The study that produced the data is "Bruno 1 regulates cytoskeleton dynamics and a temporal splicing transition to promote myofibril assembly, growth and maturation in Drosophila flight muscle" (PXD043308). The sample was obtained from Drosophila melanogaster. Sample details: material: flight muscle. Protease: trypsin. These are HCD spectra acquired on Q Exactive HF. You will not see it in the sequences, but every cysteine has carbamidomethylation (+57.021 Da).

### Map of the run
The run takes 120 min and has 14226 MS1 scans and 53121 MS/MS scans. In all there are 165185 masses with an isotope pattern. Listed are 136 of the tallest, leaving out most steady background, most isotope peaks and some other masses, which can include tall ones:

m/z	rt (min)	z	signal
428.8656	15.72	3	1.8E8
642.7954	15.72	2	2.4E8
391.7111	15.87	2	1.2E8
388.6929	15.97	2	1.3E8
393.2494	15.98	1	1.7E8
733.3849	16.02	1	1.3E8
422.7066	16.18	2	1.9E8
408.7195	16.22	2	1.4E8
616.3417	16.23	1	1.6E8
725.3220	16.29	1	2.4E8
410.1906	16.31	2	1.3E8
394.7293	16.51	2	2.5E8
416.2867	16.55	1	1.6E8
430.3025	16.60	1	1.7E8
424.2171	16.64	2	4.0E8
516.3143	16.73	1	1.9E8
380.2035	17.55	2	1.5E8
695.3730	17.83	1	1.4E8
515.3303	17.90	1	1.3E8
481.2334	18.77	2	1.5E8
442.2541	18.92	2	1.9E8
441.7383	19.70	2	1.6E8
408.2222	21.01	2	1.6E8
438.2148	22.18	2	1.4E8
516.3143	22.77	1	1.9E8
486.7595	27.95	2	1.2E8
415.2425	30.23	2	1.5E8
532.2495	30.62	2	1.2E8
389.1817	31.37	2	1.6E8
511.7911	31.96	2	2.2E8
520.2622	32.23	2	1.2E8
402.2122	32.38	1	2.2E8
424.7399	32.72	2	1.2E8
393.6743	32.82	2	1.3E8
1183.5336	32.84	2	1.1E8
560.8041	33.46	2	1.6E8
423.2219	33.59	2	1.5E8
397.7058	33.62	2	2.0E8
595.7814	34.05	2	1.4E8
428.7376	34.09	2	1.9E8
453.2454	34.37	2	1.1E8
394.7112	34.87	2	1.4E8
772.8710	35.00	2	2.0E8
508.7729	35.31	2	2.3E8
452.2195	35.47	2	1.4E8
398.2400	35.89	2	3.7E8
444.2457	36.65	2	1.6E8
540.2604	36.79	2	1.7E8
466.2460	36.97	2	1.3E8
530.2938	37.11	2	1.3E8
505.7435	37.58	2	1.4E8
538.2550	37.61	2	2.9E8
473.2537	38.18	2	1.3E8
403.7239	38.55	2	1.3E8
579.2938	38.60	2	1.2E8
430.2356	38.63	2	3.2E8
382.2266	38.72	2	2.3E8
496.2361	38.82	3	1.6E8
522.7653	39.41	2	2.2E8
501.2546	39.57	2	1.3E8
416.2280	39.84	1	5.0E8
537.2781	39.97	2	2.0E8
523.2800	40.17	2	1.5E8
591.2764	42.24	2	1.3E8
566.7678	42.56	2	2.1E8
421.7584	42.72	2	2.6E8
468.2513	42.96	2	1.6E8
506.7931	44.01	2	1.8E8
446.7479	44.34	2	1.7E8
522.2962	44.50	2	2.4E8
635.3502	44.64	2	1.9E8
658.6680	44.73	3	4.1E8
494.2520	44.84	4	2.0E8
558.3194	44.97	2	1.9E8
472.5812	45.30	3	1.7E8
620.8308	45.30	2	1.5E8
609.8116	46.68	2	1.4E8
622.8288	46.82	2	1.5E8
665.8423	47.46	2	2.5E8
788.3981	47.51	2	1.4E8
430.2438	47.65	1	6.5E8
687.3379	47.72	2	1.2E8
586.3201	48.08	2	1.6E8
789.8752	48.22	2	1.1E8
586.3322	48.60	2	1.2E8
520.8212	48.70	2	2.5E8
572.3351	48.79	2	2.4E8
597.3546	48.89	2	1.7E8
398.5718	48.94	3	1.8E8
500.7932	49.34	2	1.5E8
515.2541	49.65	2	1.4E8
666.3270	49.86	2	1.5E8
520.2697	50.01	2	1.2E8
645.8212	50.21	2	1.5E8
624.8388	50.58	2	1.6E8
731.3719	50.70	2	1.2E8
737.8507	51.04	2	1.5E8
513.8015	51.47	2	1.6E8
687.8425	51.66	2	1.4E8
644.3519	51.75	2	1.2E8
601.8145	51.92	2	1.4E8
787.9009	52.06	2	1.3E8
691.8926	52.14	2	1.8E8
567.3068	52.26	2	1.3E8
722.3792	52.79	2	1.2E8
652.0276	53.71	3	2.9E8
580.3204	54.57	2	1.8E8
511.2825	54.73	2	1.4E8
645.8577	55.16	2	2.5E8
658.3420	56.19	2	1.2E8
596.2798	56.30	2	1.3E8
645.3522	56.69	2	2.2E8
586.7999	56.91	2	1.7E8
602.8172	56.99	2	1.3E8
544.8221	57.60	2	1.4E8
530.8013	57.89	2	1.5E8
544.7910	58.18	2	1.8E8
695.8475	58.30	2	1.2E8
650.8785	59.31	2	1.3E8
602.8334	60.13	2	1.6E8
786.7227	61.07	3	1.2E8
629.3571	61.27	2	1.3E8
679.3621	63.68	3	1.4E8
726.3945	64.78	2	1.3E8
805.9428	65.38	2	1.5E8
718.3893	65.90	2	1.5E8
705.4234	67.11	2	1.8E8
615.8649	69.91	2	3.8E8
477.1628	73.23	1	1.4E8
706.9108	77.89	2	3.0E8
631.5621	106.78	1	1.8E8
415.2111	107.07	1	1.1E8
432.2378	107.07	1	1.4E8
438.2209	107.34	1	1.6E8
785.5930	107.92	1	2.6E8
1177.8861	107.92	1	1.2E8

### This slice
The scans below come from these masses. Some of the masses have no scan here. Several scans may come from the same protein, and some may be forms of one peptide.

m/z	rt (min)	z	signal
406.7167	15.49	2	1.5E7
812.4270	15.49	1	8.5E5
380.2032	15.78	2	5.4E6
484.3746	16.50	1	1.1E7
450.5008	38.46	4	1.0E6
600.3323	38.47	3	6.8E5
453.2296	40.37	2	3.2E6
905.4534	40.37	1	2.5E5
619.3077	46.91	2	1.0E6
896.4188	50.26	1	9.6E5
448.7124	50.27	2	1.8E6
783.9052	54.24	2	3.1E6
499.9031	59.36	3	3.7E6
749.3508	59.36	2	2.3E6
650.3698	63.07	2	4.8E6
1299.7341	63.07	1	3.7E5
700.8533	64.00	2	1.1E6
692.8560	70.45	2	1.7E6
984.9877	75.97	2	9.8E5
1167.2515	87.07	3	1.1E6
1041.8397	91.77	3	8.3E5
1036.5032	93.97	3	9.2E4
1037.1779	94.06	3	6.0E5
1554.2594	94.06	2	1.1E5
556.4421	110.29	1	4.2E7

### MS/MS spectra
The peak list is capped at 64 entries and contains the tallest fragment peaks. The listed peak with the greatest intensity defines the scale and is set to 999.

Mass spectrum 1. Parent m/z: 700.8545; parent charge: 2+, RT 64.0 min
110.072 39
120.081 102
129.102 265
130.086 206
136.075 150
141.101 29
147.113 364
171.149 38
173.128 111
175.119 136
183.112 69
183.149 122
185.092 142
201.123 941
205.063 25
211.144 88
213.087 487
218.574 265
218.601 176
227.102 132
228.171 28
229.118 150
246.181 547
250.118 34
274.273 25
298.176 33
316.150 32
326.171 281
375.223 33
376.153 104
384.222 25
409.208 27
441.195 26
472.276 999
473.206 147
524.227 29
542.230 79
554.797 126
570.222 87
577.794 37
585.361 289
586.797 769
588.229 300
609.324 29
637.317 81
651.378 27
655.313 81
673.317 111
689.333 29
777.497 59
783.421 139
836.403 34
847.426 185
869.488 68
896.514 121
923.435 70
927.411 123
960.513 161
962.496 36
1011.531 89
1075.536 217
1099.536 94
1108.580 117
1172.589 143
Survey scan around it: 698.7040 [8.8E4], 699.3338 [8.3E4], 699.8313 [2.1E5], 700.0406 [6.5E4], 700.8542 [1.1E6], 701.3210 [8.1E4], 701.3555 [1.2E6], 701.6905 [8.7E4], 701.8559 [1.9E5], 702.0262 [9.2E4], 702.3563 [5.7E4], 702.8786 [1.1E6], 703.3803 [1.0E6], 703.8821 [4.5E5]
Fragment assignments:
* 147.113 = y1
* 246.181 = y2
* 375.223 = y3
* 472.276 = y4
* 585.361 = y5
* 847.426 = y7
* 960.513 = y8
* 1075.536 = y9
* 1172.589 = y10
* 586.797 = y10++
* 229.118 = b2
* 326.171 = b3
* 441.195 = b4
* 129.102 = y1-H2O
* 130.086 = y1-NH3
* 228.171 = y2-H2O
* 783.421 = y7-CH4SO
* 896.514 = y8-CH4SO
* 1011.531 = y9-CH4SO
* 554.797 = y10-CH4SO++
* 577.794 = y10-H2O++
* 637.317 = b6-CH4SO
* 201.123 = a2
* 298.176 = a3
* 183.149 = internal LP-CO
* 185.092 = internal PD-CO
* 211.144 = internal LP
* 213.087 = internal PD
* 227.102 = internal PE
* 376.153 = internal DLM[+15.9949]
* 473.206 = internal PDLM[+15.9949]
Candidate peptides:
- DLPDLM[+15.9949]DIPEVK, near certain, 99%

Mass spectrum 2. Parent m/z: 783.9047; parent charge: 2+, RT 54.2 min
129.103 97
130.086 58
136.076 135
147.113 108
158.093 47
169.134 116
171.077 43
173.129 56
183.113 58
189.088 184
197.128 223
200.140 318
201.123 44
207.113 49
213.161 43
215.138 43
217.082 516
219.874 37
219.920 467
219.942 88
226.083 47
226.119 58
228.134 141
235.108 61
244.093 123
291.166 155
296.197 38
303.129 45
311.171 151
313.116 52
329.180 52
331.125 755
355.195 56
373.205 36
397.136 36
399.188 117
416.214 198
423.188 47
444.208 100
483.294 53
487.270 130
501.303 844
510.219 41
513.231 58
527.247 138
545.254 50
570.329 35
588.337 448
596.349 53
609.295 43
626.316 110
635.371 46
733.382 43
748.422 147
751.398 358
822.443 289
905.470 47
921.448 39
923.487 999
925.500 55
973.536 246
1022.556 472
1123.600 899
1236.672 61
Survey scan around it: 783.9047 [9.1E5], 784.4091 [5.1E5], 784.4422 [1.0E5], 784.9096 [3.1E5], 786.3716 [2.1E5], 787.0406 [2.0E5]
Fragment assignments:
* 147.113 = y1
* 291.166 = y3
* 501.303 = y5
* 588.337 = y6
* 751.398 = y7
* 822.443 = y8
* 923.487 = y9
* 1022.556 = y10
* 1123.600 = y11
* 1236.672 = y12
* 217.082 = b2
* 331.125 = b3
* 444.208 = b4
* 545.254 = b5
* 129.103 = y1-H2O
* 130.086 = y1-NH3
* 483.294 = y5-H2O
* 570.329 = y6-H2O
* 733.382 = y7-H2O
* 905.470 = y9-H2O
* 313.116 = b3-H2O
* 527.247 = b5-H2O
* 626.316 = b6-H2O
* 189.088 = a2
* 303.129 = a3
* 416.214 = a4
* 173.129 = internal TV-CO
* 183.113 = internal TV-H2O
* 197.128 = internal IT-H2O
* 200.140 = internal NI-CO
* 201.123 = internal TV
* 207.113 = internal AY-CO
* 215.138 = internal IT
* 226.083 = internal EN-H2O
* 228.134 = internal NI
* 235.108 = internal AY
* 244.093 = internal EN
* 311.171 = internal NIT-H2O
* 329.180 = internal NIT
* 355.195 = internal SPLG
* 423.188 = internal TAYS
* 136.076 = imm. Y
Candidate peptides:
- SENITVTAYSPLGSK, near certain, 99%

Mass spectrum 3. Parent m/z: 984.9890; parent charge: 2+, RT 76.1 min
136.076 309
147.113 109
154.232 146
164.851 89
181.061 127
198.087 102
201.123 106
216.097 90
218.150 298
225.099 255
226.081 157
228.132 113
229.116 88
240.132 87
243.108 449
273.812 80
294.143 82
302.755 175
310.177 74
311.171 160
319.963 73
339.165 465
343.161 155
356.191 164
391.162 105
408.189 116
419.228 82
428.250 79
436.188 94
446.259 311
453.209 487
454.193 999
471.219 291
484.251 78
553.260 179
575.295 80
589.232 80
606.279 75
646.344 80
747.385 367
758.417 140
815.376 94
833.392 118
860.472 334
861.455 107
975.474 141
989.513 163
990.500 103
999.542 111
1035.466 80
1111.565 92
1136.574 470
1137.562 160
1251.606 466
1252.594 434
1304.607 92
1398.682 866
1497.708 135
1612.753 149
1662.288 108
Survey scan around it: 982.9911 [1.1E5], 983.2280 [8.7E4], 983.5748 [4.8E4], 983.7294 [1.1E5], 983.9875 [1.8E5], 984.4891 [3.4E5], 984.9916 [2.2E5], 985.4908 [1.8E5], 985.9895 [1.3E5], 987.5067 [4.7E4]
Fragment assignments:
* 147.113 = y1
* 218.150 = y2
* 446.259 = y4
* 575.295 = y5
* 646.344 = y6
* 747.385 = y7
* 860.472 = y8
* 989.513 = y9
* 1136.574 = y10
* 1251.606 = y11
* 1398.682 = y12
* 1612.753 = y14
* 243.108 = b2
* 356.191 = b3
* 471.219 = b4
* 201.123 = y2-NH3
* 428.250 = y4-H2O
* 225.099 = b2-H2O
* 226.081 = b2-NH3
* 339.165 = b3-NH3
* 453.209 = b4-H2O
* 454.193 = b4-NH3
* 553.260 = b5-NH3
* 1304.607 = b11-H2O
* 975.474 = parent-H2O++
* 228.132 = internal NL
* 229.116 = internal LD
* 343.161 = internal NLD
Candidate peptides:
- QNLDVFDFELTAEEVAK at M+1, near certain, 99%

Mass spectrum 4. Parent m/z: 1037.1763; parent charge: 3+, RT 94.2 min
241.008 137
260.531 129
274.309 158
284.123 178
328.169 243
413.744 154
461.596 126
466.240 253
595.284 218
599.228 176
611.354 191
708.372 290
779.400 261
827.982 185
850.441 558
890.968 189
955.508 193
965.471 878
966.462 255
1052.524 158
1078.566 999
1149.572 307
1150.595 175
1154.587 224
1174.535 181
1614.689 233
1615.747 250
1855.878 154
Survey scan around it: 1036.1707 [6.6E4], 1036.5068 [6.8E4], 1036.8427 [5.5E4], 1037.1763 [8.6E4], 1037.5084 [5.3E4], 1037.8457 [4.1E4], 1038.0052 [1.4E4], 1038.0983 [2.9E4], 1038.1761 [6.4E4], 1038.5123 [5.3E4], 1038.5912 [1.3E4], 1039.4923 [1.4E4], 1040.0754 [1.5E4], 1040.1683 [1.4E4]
Fragment assignments:
* 466.240 = y4
* 595.284 = y5
* 708.372 = y6
* 779.400 = y7
* 850.441 = y8
* 965.471 = y9
* 1078.566 = y10
* 1149.572 = y11
* 328.169 = b3
* 611.354 = b6
* 955.508 = b9
* 1154.587 = b11
Candidate peptides:
- MPVIGIGTWQASDEEIETAIDAALEAGYR at M+3, very likely, 90%

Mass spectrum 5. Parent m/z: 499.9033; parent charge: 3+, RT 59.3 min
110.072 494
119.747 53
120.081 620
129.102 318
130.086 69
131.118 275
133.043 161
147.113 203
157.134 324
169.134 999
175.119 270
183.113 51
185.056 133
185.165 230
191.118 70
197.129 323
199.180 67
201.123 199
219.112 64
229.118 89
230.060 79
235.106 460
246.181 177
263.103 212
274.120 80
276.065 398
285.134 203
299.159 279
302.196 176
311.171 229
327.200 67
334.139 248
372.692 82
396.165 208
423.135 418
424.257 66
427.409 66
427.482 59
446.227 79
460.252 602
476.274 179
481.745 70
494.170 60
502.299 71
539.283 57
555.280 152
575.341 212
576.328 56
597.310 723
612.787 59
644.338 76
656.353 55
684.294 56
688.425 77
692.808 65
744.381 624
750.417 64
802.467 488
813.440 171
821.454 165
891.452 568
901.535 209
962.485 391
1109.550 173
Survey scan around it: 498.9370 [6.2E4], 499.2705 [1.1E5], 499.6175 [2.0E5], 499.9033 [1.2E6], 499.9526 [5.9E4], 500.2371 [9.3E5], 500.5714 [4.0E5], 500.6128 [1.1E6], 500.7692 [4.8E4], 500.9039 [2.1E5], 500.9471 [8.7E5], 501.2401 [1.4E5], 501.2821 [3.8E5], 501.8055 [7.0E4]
Fragment assignments:
* 175.119 = y1
* 460.252 = y4
* 597.310 = y5
* 299.159 = y5++
* 744.381 = y6
* 372.692 = y6++
* 891.452 = y7
* 446.227 = y7++
* 962.485 = y8
* 481.745 = y8++
* 1109.550 = y9
* 555.280 = y9++
* 692.808 = y11++
* 274.120 = b2
* 684.294 = y11-NH3++
* 334.139 = internal DFA
* 423.135 = internal CDF
* 494.170 = internal CDFA
* 110.072 = imm. H
* 120.081 = imm. F
* 133.043 = imm. C(cam)
Candidate peptides:
- ICDFAFFHGVER, near certain, 99%

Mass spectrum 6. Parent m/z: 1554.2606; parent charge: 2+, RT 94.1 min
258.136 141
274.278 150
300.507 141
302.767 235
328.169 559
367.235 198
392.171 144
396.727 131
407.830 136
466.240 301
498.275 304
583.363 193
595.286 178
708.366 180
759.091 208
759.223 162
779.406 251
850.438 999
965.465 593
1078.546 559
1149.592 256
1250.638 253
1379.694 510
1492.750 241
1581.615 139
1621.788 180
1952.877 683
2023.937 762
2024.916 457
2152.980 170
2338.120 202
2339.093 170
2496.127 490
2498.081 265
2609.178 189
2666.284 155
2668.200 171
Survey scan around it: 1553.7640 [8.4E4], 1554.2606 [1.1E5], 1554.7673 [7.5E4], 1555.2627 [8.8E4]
Fragment assignments:
* 466.240 = y4
* 595.286 = y5
* 708.366 = y6
* 779.406 = y7
* 850.438 = y8
* 965.465 = y9
* 1078.546 = y10
* 1149.592 = y11
* 1250.638 = y12
* 1379.694 = y13
* 1492.750 = y14
* 1621.788 = y15
* 1952.877 = y18
* 2023.937 = y19
* 2338.120 = y21
* 2496.127 = y23
* 2666.284 = y25
* 328.169 = b3
* 498.275 = b5
* 367.235 = internal PVIG
Candidate peptides:
- MPVIGIGTWQASDEEIETAIDAALEAGYR at M+1, near certain, 99%

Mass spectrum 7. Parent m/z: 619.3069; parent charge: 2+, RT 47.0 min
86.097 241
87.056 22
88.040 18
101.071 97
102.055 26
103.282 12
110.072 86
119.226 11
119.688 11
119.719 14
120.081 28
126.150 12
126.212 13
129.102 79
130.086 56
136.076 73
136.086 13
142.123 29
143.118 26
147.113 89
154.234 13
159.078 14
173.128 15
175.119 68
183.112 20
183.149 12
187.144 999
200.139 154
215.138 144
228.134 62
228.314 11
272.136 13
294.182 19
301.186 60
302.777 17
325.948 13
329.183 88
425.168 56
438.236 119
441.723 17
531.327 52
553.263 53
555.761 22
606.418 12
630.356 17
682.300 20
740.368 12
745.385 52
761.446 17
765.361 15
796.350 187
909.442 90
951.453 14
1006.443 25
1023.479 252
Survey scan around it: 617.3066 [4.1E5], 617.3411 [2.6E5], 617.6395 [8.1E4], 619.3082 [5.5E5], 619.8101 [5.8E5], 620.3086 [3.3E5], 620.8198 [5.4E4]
Fragment assignments:
* 147.113 = y1
* 294.182 = y2
* 438.236 = y4
* 553.263 = y5
* 682.300 = y6
* 796.350 = y7
* 909.442 = y8
* 1023.479 = y9
* 215.138 = b2
* 329.183 = b3
* 129.102 = y1-H2O
* 130.086 = y1-NH3
* 1006.443 = y9-NH3
* 187.144 = a2
* 301.186 = a3
* 200.139 = internal IN-CO
* 228.134 = internal IN
* 86.097 = imm. L/I
* 87.056 = imm. N
* 88.040 = imm. D
* 102.055 = imm. E
* 120.081 = imm. F
Candidate peptides:
- TININEDGSFK, near certain, 99%

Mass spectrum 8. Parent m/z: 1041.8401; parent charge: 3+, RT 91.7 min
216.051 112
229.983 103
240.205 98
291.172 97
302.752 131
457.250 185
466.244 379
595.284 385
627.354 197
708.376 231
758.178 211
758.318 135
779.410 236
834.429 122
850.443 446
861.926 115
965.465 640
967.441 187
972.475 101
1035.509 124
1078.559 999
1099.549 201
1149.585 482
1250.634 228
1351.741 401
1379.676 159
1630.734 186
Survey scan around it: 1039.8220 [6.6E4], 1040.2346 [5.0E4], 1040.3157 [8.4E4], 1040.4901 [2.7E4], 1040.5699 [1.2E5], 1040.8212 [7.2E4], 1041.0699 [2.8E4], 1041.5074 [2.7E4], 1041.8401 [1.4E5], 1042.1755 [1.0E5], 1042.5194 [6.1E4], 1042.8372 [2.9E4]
Fragment assignments:
* 466.244 = y4
* 595.284 = y5
* 708.376 = y6
* 779.410 = y7
* 850.443 = y8
* 965.465 = y9
* 1078.559 = y10
* 1149.585 = y11
* 1250.634 = y12
* 1379.676 = y13
* 457.250 = b4
* 627.354 = b6
* 1099.549 = b10
* 1630.734 = b15
* 1035.509 = parent-H2O+++
Candidate peptides:
- M[+15.9949]PVIGIGTWQASDEEIETAIDAALEAGYR at M+1, near certain, 98%

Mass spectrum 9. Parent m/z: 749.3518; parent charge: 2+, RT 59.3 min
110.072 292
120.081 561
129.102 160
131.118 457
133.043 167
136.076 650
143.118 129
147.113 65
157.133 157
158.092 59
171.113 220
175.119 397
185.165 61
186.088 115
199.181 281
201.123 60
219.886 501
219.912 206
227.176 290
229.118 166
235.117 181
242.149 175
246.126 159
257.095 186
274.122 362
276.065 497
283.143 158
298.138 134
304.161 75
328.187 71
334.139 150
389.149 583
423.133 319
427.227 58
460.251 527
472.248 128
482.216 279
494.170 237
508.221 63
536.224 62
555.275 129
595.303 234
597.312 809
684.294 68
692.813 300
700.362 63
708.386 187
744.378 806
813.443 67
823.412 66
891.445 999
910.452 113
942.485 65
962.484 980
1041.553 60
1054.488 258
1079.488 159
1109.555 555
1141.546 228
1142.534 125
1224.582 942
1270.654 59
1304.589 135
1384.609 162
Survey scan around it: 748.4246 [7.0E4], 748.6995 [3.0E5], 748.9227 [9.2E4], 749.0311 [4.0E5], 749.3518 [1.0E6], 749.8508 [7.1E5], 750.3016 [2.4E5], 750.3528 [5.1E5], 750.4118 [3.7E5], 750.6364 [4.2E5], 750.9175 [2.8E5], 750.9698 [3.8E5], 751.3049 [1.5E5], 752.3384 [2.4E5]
The same neutral mass as scan 5, in a different charge state and at about the same time. Recurring here: that scan's y4, y5, y6, y7, y8, y9, y9++ and y11++.
Fragment assignments:
* 175.119 = y1
* 304.161 = y2
* 460.251 = y4
* 597.312 = y5
* 744.378 = y6
* 891.445 = y7
* 962.484 = y8
* 1109.555 = y9
* 555.275 = y9++
* 1224.582 = y10
* 1384.609 = y11
* 692.813 = y11++
* 274.122 = b2
* 389.149 = b3
* 536.224 = b4
* 158.092 = y1-NH3
* 684.294 = y11-NH3++
* 246.126 = a2
* 508.221 = a4
* 201.123 = internal VE-CO
* 229.118 = internal VE
* 276.065 = internal CD
* 334.139 = internal DFA
* 423.133 = internal CDF
* 494.170 = internal CDFA
* 110.072 = imm. H
* 120.081 = imm. F
* 133.043 = imm. C(cam)
Candidate peptides:
- ICDFAFFHGVER, near certain, 99%
Probably mixed in: LLVEVELIDHSTK [z=2] - y1 147.113, b2 227.176, y4 472.248, y6 700.362, y7 813.443, y8 942.485, y9 1041.553

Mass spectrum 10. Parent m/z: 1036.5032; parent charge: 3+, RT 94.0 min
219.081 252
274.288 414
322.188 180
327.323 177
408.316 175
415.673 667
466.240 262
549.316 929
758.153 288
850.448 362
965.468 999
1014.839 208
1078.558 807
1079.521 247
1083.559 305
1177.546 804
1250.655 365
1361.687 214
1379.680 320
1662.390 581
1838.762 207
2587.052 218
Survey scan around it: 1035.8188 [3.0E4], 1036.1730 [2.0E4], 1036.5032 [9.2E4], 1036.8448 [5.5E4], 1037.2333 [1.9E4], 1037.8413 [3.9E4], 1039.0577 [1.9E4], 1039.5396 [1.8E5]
Fragment assignments:
* 466.240 = y4
* 850.448 = y8
* 965.468 = y9
* 1078.558 = y10
* 1250.655 = y12
* 1379.680 = y13
* 1083.559 = b10
* 1361.687 = y13-H2O
Candidate peptides:
- MPVIGIGTWQASDEEIETAIDAALEAGYR at M+1, likely, 75%
- MPVIGIGTWQ[+0.9840]ASDEEIETAIDAALEAGYR, long shot, 10%
Deamidation and a 13C precursor both add about 1 Da.

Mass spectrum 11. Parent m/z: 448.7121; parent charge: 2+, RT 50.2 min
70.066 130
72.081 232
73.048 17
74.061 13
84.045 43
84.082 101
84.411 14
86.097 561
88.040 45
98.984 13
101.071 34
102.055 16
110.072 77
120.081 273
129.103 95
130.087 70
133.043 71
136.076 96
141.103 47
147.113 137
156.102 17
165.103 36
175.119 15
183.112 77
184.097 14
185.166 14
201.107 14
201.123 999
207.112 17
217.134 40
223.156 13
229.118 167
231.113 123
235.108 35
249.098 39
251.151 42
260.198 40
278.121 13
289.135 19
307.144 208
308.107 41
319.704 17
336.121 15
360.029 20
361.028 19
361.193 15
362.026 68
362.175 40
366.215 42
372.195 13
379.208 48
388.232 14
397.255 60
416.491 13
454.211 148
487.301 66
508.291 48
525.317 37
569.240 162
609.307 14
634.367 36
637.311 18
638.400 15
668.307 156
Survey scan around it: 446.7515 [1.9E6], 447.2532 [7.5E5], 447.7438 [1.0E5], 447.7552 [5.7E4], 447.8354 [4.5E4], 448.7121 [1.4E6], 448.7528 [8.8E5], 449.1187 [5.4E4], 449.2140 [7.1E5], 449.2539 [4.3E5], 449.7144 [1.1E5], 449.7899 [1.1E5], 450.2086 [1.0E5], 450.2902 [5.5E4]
Fragment assignments:
* 147.113 = y1
* 307.144 = y2
* 454.211 = y3
* 569.240 = y4
* 668.307 = y5
* 229.118 = b2
* 129.103 = y1-H2O
* 130.087 = y1-NH3
* 289.135 = y2-H2O
* 88.040 = a1
* 201.123 = a2
* 308.107 = internal FC
* 72.081 = imm. V
* 84.082 = imm. K-NH3
* 86.097 = imm. L/I
* 120.081 = imm. F
* 133.043 = imm. C(cam)
Candidate peptides:
- DLVDFCK, near certain, 99%

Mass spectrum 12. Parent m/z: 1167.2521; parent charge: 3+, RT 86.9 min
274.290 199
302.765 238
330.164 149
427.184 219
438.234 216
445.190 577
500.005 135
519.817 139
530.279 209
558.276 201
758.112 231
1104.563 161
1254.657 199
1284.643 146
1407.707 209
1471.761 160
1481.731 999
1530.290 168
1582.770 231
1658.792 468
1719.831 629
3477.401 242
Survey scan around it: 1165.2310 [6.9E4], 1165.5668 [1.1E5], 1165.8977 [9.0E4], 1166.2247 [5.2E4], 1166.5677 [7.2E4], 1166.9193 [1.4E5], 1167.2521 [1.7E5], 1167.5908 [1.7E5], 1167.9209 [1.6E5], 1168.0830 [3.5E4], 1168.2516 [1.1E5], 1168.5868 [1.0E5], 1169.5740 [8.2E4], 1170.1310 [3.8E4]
Fragment assignments:
* 438.234 = y4
* 1481.731 = y13
* 1582.770 = y14
* 1719.831 = y15
* 1104.563 = y19++
* 330.164 = b3
* 445.190 = b4
* 558.276 = b5
* 1284.643 = y22-NH3++
* 427.184 = b4-H2O
* 530.279 = a5
Candidate peptides:
- SLEDLQLDYVDLYLVHTPFTININEDGSFK at M+1, very likely, 90%

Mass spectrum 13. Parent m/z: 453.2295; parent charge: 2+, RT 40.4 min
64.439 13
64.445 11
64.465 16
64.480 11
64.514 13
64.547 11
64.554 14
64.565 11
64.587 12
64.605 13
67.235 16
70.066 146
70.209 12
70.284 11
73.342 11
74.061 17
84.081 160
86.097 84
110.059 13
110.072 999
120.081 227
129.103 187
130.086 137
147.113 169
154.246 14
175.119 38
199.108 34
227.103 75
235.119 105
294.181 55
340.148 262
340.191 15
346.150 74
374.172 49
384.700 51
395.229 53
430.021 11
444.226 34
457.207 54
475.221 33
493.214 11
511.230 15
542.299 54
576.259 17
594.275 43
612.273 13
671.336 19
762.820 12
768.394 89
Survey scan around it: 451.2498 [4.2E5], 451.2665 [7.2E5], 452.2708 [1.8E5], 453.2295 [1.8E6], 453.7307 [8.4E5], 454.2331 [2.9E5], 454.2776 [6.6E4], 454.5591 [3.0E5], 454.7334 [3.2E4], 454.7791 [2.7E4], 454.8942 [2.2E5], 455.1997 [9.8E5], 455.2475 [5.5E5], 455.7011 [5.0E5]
Fragment assignments:
* 147.113 = y1
* 294.181 = y2
* 395.229 = y3
* 542.299 = y4
* 671.336 = y5
* 768.394 = y6
* 384.700 = y6++
* 235.119 = b2
* 511.230 = b4
* 612.273 = b5
* 129.103 = y1-H2O
* 130.086 = y1-NH3
* 346.150 = b3-H2O
* 444.226 = parent-H2O++
* 199.108 = internal PE-CO
* 227.103 = internal PE
* 374.172 = internal PEF
* 475.221 = internal PEFT
* 70.066 = imm. P
* 74.061 = imm. T
* 84.081 = imm. K-NH3
* 110.072 = imm. H
* 120.081 = imm. F
Candidate peptides:
- HPEFTFK, near certain, 99%

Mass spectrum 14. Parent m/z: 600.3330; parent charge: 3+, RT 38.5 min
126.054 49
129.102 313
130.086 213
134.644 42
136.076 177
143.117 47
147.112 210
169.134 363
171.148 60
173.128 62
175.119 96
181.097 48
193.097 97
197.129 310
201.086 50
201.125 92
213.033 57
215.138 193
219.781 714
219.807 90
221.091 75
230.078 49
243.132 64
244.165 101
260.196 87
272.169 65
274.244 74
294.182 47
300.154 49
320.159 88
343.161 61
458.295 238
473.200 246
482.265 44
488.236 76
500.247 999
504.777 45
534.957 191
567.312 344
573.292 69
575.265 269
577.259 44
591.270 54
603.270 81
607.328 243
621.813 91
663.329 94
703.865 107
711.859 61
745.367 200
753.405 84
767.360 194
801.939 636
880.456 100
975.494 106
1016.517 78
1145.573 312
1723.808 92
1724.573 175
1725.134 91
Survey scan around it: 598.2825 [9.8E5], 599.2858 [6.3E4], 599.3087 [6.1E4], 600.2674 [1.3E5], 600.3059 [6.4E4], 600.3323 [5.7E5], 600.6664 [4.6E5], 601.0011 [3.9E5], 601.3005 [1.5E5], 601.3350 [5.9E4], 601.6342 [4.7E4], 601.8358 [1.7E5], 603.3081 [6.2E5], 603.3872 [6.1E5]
Fragment assignments:
* 147.112 = y1
* 260.196 = y2
* 458.295 = y4
* 703.865 = y12++
* 753.405 = y13++
* 801.939 = y14++
* 534.957 = y14+++
* 567.312 = y15+++
* 197.129 = b2
* 294.182 = b3
* 129.102 = y1-H2O
* 130.086 = y1-NH3
* 169.134 = a2
Candidate peptides:
- VPPVSNRPHEVEPTIK, very likely, 90%

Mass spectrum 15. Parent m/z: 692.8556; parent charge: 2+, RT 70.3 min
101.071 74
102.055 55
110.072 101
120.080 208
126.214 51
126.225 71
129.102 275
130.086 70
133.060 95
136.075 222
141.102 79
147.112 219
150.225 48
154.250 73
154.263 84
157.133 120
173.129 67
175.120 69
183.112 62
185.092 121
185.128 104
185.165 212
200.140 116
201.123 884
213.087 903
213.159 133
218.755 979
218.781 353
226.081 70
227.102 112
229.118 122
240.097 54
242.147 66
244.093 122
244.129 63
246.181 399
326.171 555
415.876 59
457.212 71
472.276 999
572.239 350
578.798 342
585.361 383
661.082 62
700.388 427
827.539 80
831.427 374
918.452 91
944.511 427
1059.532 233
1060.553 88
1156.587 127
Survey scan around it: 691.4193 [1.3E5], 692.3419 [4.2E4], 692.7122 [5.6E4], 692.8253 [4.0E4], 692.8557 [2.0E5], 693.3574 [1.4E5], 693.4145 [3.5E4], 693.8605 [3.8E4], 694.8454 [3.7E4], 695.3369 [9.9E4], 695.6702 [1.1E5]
Relative to scan 1, this peptide measures about 16.00 Da lighter. Shared peaks include that scan's b2, b3, y1, y2, y4 and y5. Shifted by that mass, divided by the ion's charge: scan 1's y7 to 831.427, y8 to 944.511, y9 to 1059.532, y10 to 1156.587, y10++ to 578.798.
Fragment assignments:
* 147.112 = y1
* 246.181 = y2
* 472.276 = y4
* 585.361 = y5
* 700.388 = y6
* 831.427 = y7
* 944.511 = y8
* 1059.532 = y9
* 1156.587 = y10
* 578.798 = y10++
* 229.118 = b2
* 326.171 = b3
* 129.102 = y1-H2O
* 130.086 = y1-NH3
* 201.123 = a2
* 185.092 = internal PD-CO
* 213.087 = internal PD
* 227.102 = internal PE
* 457.212 = internal PDLM
* 572.239 = internal PDLMD
* 102.055 = imm. E
Candidate peptides:
- DLPDLMDIPEVK, near certain, 99%

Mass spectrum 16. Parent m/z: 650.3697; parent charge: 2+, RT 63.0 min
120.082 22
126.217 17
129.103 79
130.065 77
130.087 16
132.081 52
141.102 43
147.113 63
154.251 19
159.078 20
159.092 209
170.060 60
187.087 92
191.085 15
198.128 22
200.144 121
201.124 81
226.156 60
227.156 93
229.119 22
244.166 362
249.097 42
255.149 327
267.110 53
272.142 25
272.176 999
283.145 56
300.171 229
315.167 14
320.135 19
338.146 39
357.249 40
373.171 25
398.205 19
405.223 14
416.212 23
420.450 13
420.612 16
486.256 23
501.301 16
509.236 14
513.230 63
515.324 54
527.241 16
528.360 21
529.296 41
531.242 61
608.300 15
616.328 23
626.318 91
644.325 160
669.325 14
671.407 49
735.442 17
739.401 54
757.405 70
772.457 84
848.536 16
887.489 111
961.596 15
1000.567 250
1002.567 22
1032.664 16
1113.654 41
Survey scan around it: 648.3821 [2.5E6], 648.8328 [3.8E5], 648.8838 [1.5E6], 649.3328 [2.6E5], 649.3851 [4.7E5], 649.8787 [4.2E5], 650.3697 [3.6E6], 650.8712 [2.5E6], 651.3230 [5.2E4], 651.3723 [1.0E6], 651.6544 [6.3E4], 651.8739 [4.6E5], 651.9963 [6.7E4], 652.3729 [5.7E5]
Fragment assignments:
* 147.113 = y1
* 244.166 = y2
* 357.249 = y3
* 515.324 = y5
* 671.407 = y7
* 772.457 = y8
* 887.489 = y9
* 1000.567 = y10
* 1113.654 = y11
* 300.171 = b2
* 129.103 = y1-H2O
* 130.087 = y1-NH3
* 226.156 = y2-H2O
* 272.176 = a2
* 159.078 = internal TG
* 201.124 = internal ID-CO
* 229.119 = internal ID
* 315.167 = internal GVSA
* 373.171 = internal DTGV
* 159.092 = imm. W
Candidate peptides:
- WIIDTGVSAIPK, near certain, 99%

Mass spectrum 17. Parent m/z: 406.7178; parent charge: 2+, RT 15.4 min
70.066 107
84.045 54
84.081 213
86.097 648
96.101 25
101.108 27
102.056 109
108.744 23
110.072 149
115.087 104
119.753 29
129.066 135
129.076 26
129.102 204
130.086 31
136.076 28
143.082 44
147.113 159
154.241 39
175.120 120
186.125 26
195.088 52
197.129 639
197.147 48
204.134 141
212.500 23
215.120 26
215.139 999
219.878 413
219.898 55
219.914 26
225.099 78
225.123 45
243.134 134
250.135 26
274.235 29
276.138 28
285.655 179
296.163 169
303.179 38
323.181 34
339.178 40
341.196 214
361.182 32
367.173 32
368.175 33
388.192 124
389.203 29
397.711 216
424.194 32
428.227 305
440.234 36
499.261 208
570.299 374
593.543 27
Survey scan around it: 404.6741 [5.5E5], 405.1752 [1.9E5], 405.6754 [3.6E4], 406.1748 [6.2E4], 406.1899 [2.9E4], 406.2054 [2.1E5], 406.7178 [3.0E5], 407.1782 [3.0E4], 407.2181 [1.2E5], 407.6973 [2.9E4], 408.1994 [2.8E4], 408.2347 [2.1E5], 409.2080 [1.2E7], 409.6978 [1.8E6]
Fragment assignments:
* 147.113 = y1
* 204.134 = y2
* 341.196 = y3
* 428.227 = y4
* 499.261 = y5
* 250.135 = y5++
* 570.299 = y6
* 285.655 = y6++
* 243.134 = b2
* 129.102 = y1-H2O
* 130.086 = y1-NH3
* 186.125 = y2-H2O
* 323.181 = y3-H2O
* 225.123 = b2-H2O
* 296.163 = b3-H2O
* 102.056 = a1
* 215.139 = a2
* 397.711 = parent-H2O++
* 115.087 = internal AA-CO
* 143.082 = internal AA
* 195.088 = internal HG
* 225.099 = internal SH
* 367.173 = internal AASH
* 84.045 = imm. E-H2O
* 84.081 = imm. K-NH3
* 86.097 = imm. L/I
* 101.108 = imm. K
* 110.072 = imm. H
Candidate peptides:
- EIAASHGK, near certain, 99%

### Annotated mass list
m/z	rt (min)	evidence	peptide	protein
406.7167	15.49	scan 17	EIAASHGK	Ar5
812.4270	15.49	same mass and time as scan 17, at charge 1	EIAASHGK	Ar5
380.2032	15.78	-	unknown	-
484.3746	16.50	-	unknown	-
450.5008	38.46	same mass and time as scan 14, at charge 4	VPPVSNRPHEVEPTIK	Ar5
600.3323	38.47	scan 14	VPPVSNRPHEVEPTIK	Ar5
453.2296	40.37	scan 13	HPEFTFK	Ar5
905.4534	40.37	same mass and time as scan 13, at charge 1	HPEFTFK	Ar5
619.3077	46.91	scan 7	TININEDGSFK	Ar5
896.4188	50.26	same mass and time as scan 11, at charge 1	DLVDFCK	Ar5
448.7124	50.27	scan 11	DLVDFCK	Ar5
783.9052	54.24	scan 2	SENITVTAYSPLGSK	Ar5
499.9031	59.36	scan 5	ICDFAFFHGVER	Ar5
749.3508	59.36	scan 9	ICDFAFFHGVER	Ar5
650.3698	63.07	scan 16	WIIDTGVSAIPK	Ar5
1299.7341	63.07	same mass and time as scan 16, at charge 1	WIIDTGVSAIPK	Ar5
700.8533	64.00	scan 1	DLPDLM[+15.9949]DIPEVK	Ar5
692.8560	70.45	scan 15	DLPDLMDIPEVK	Ar5
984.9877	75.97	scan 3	QNLDVFDFELTAEEVAK at M+1	Ar5
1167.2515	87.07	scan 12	SLEDLQLDYVDLYLVHTPFTININEDGSFK at M+1	Ar5
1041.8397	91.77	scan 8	M[+15.9949]PVIGIGTWQASDEEIETAIDAALEAGYR at M+1	Ar5
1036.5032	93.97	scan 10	MPVIGIGTWQASDEEIETAIDAALEAGYR at M+1 (uncertain)	Ar5
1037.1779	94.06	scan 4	MPVIGIGTWQASDEEIETAIDAALEAGYR at M+3	Ar5
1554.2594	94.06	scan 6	MPVIGIGTWQASDEEIETAIDAALEAGYR at M+1	Ar5
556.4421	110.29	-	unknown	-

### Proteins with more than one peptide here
- Scans 1, 2, 3, 4, 5, 6, 7, 8, 9, 10, 11, 12, 13, 14, 15, 16 and 17: 12 peptides of LD24679p (Ar5, Q9VHX4). These scans cover residues 15-43, 81-96, 98-127, 197-218, 232-251, 260-271, 280-296 and 306-324 of its 329 residues.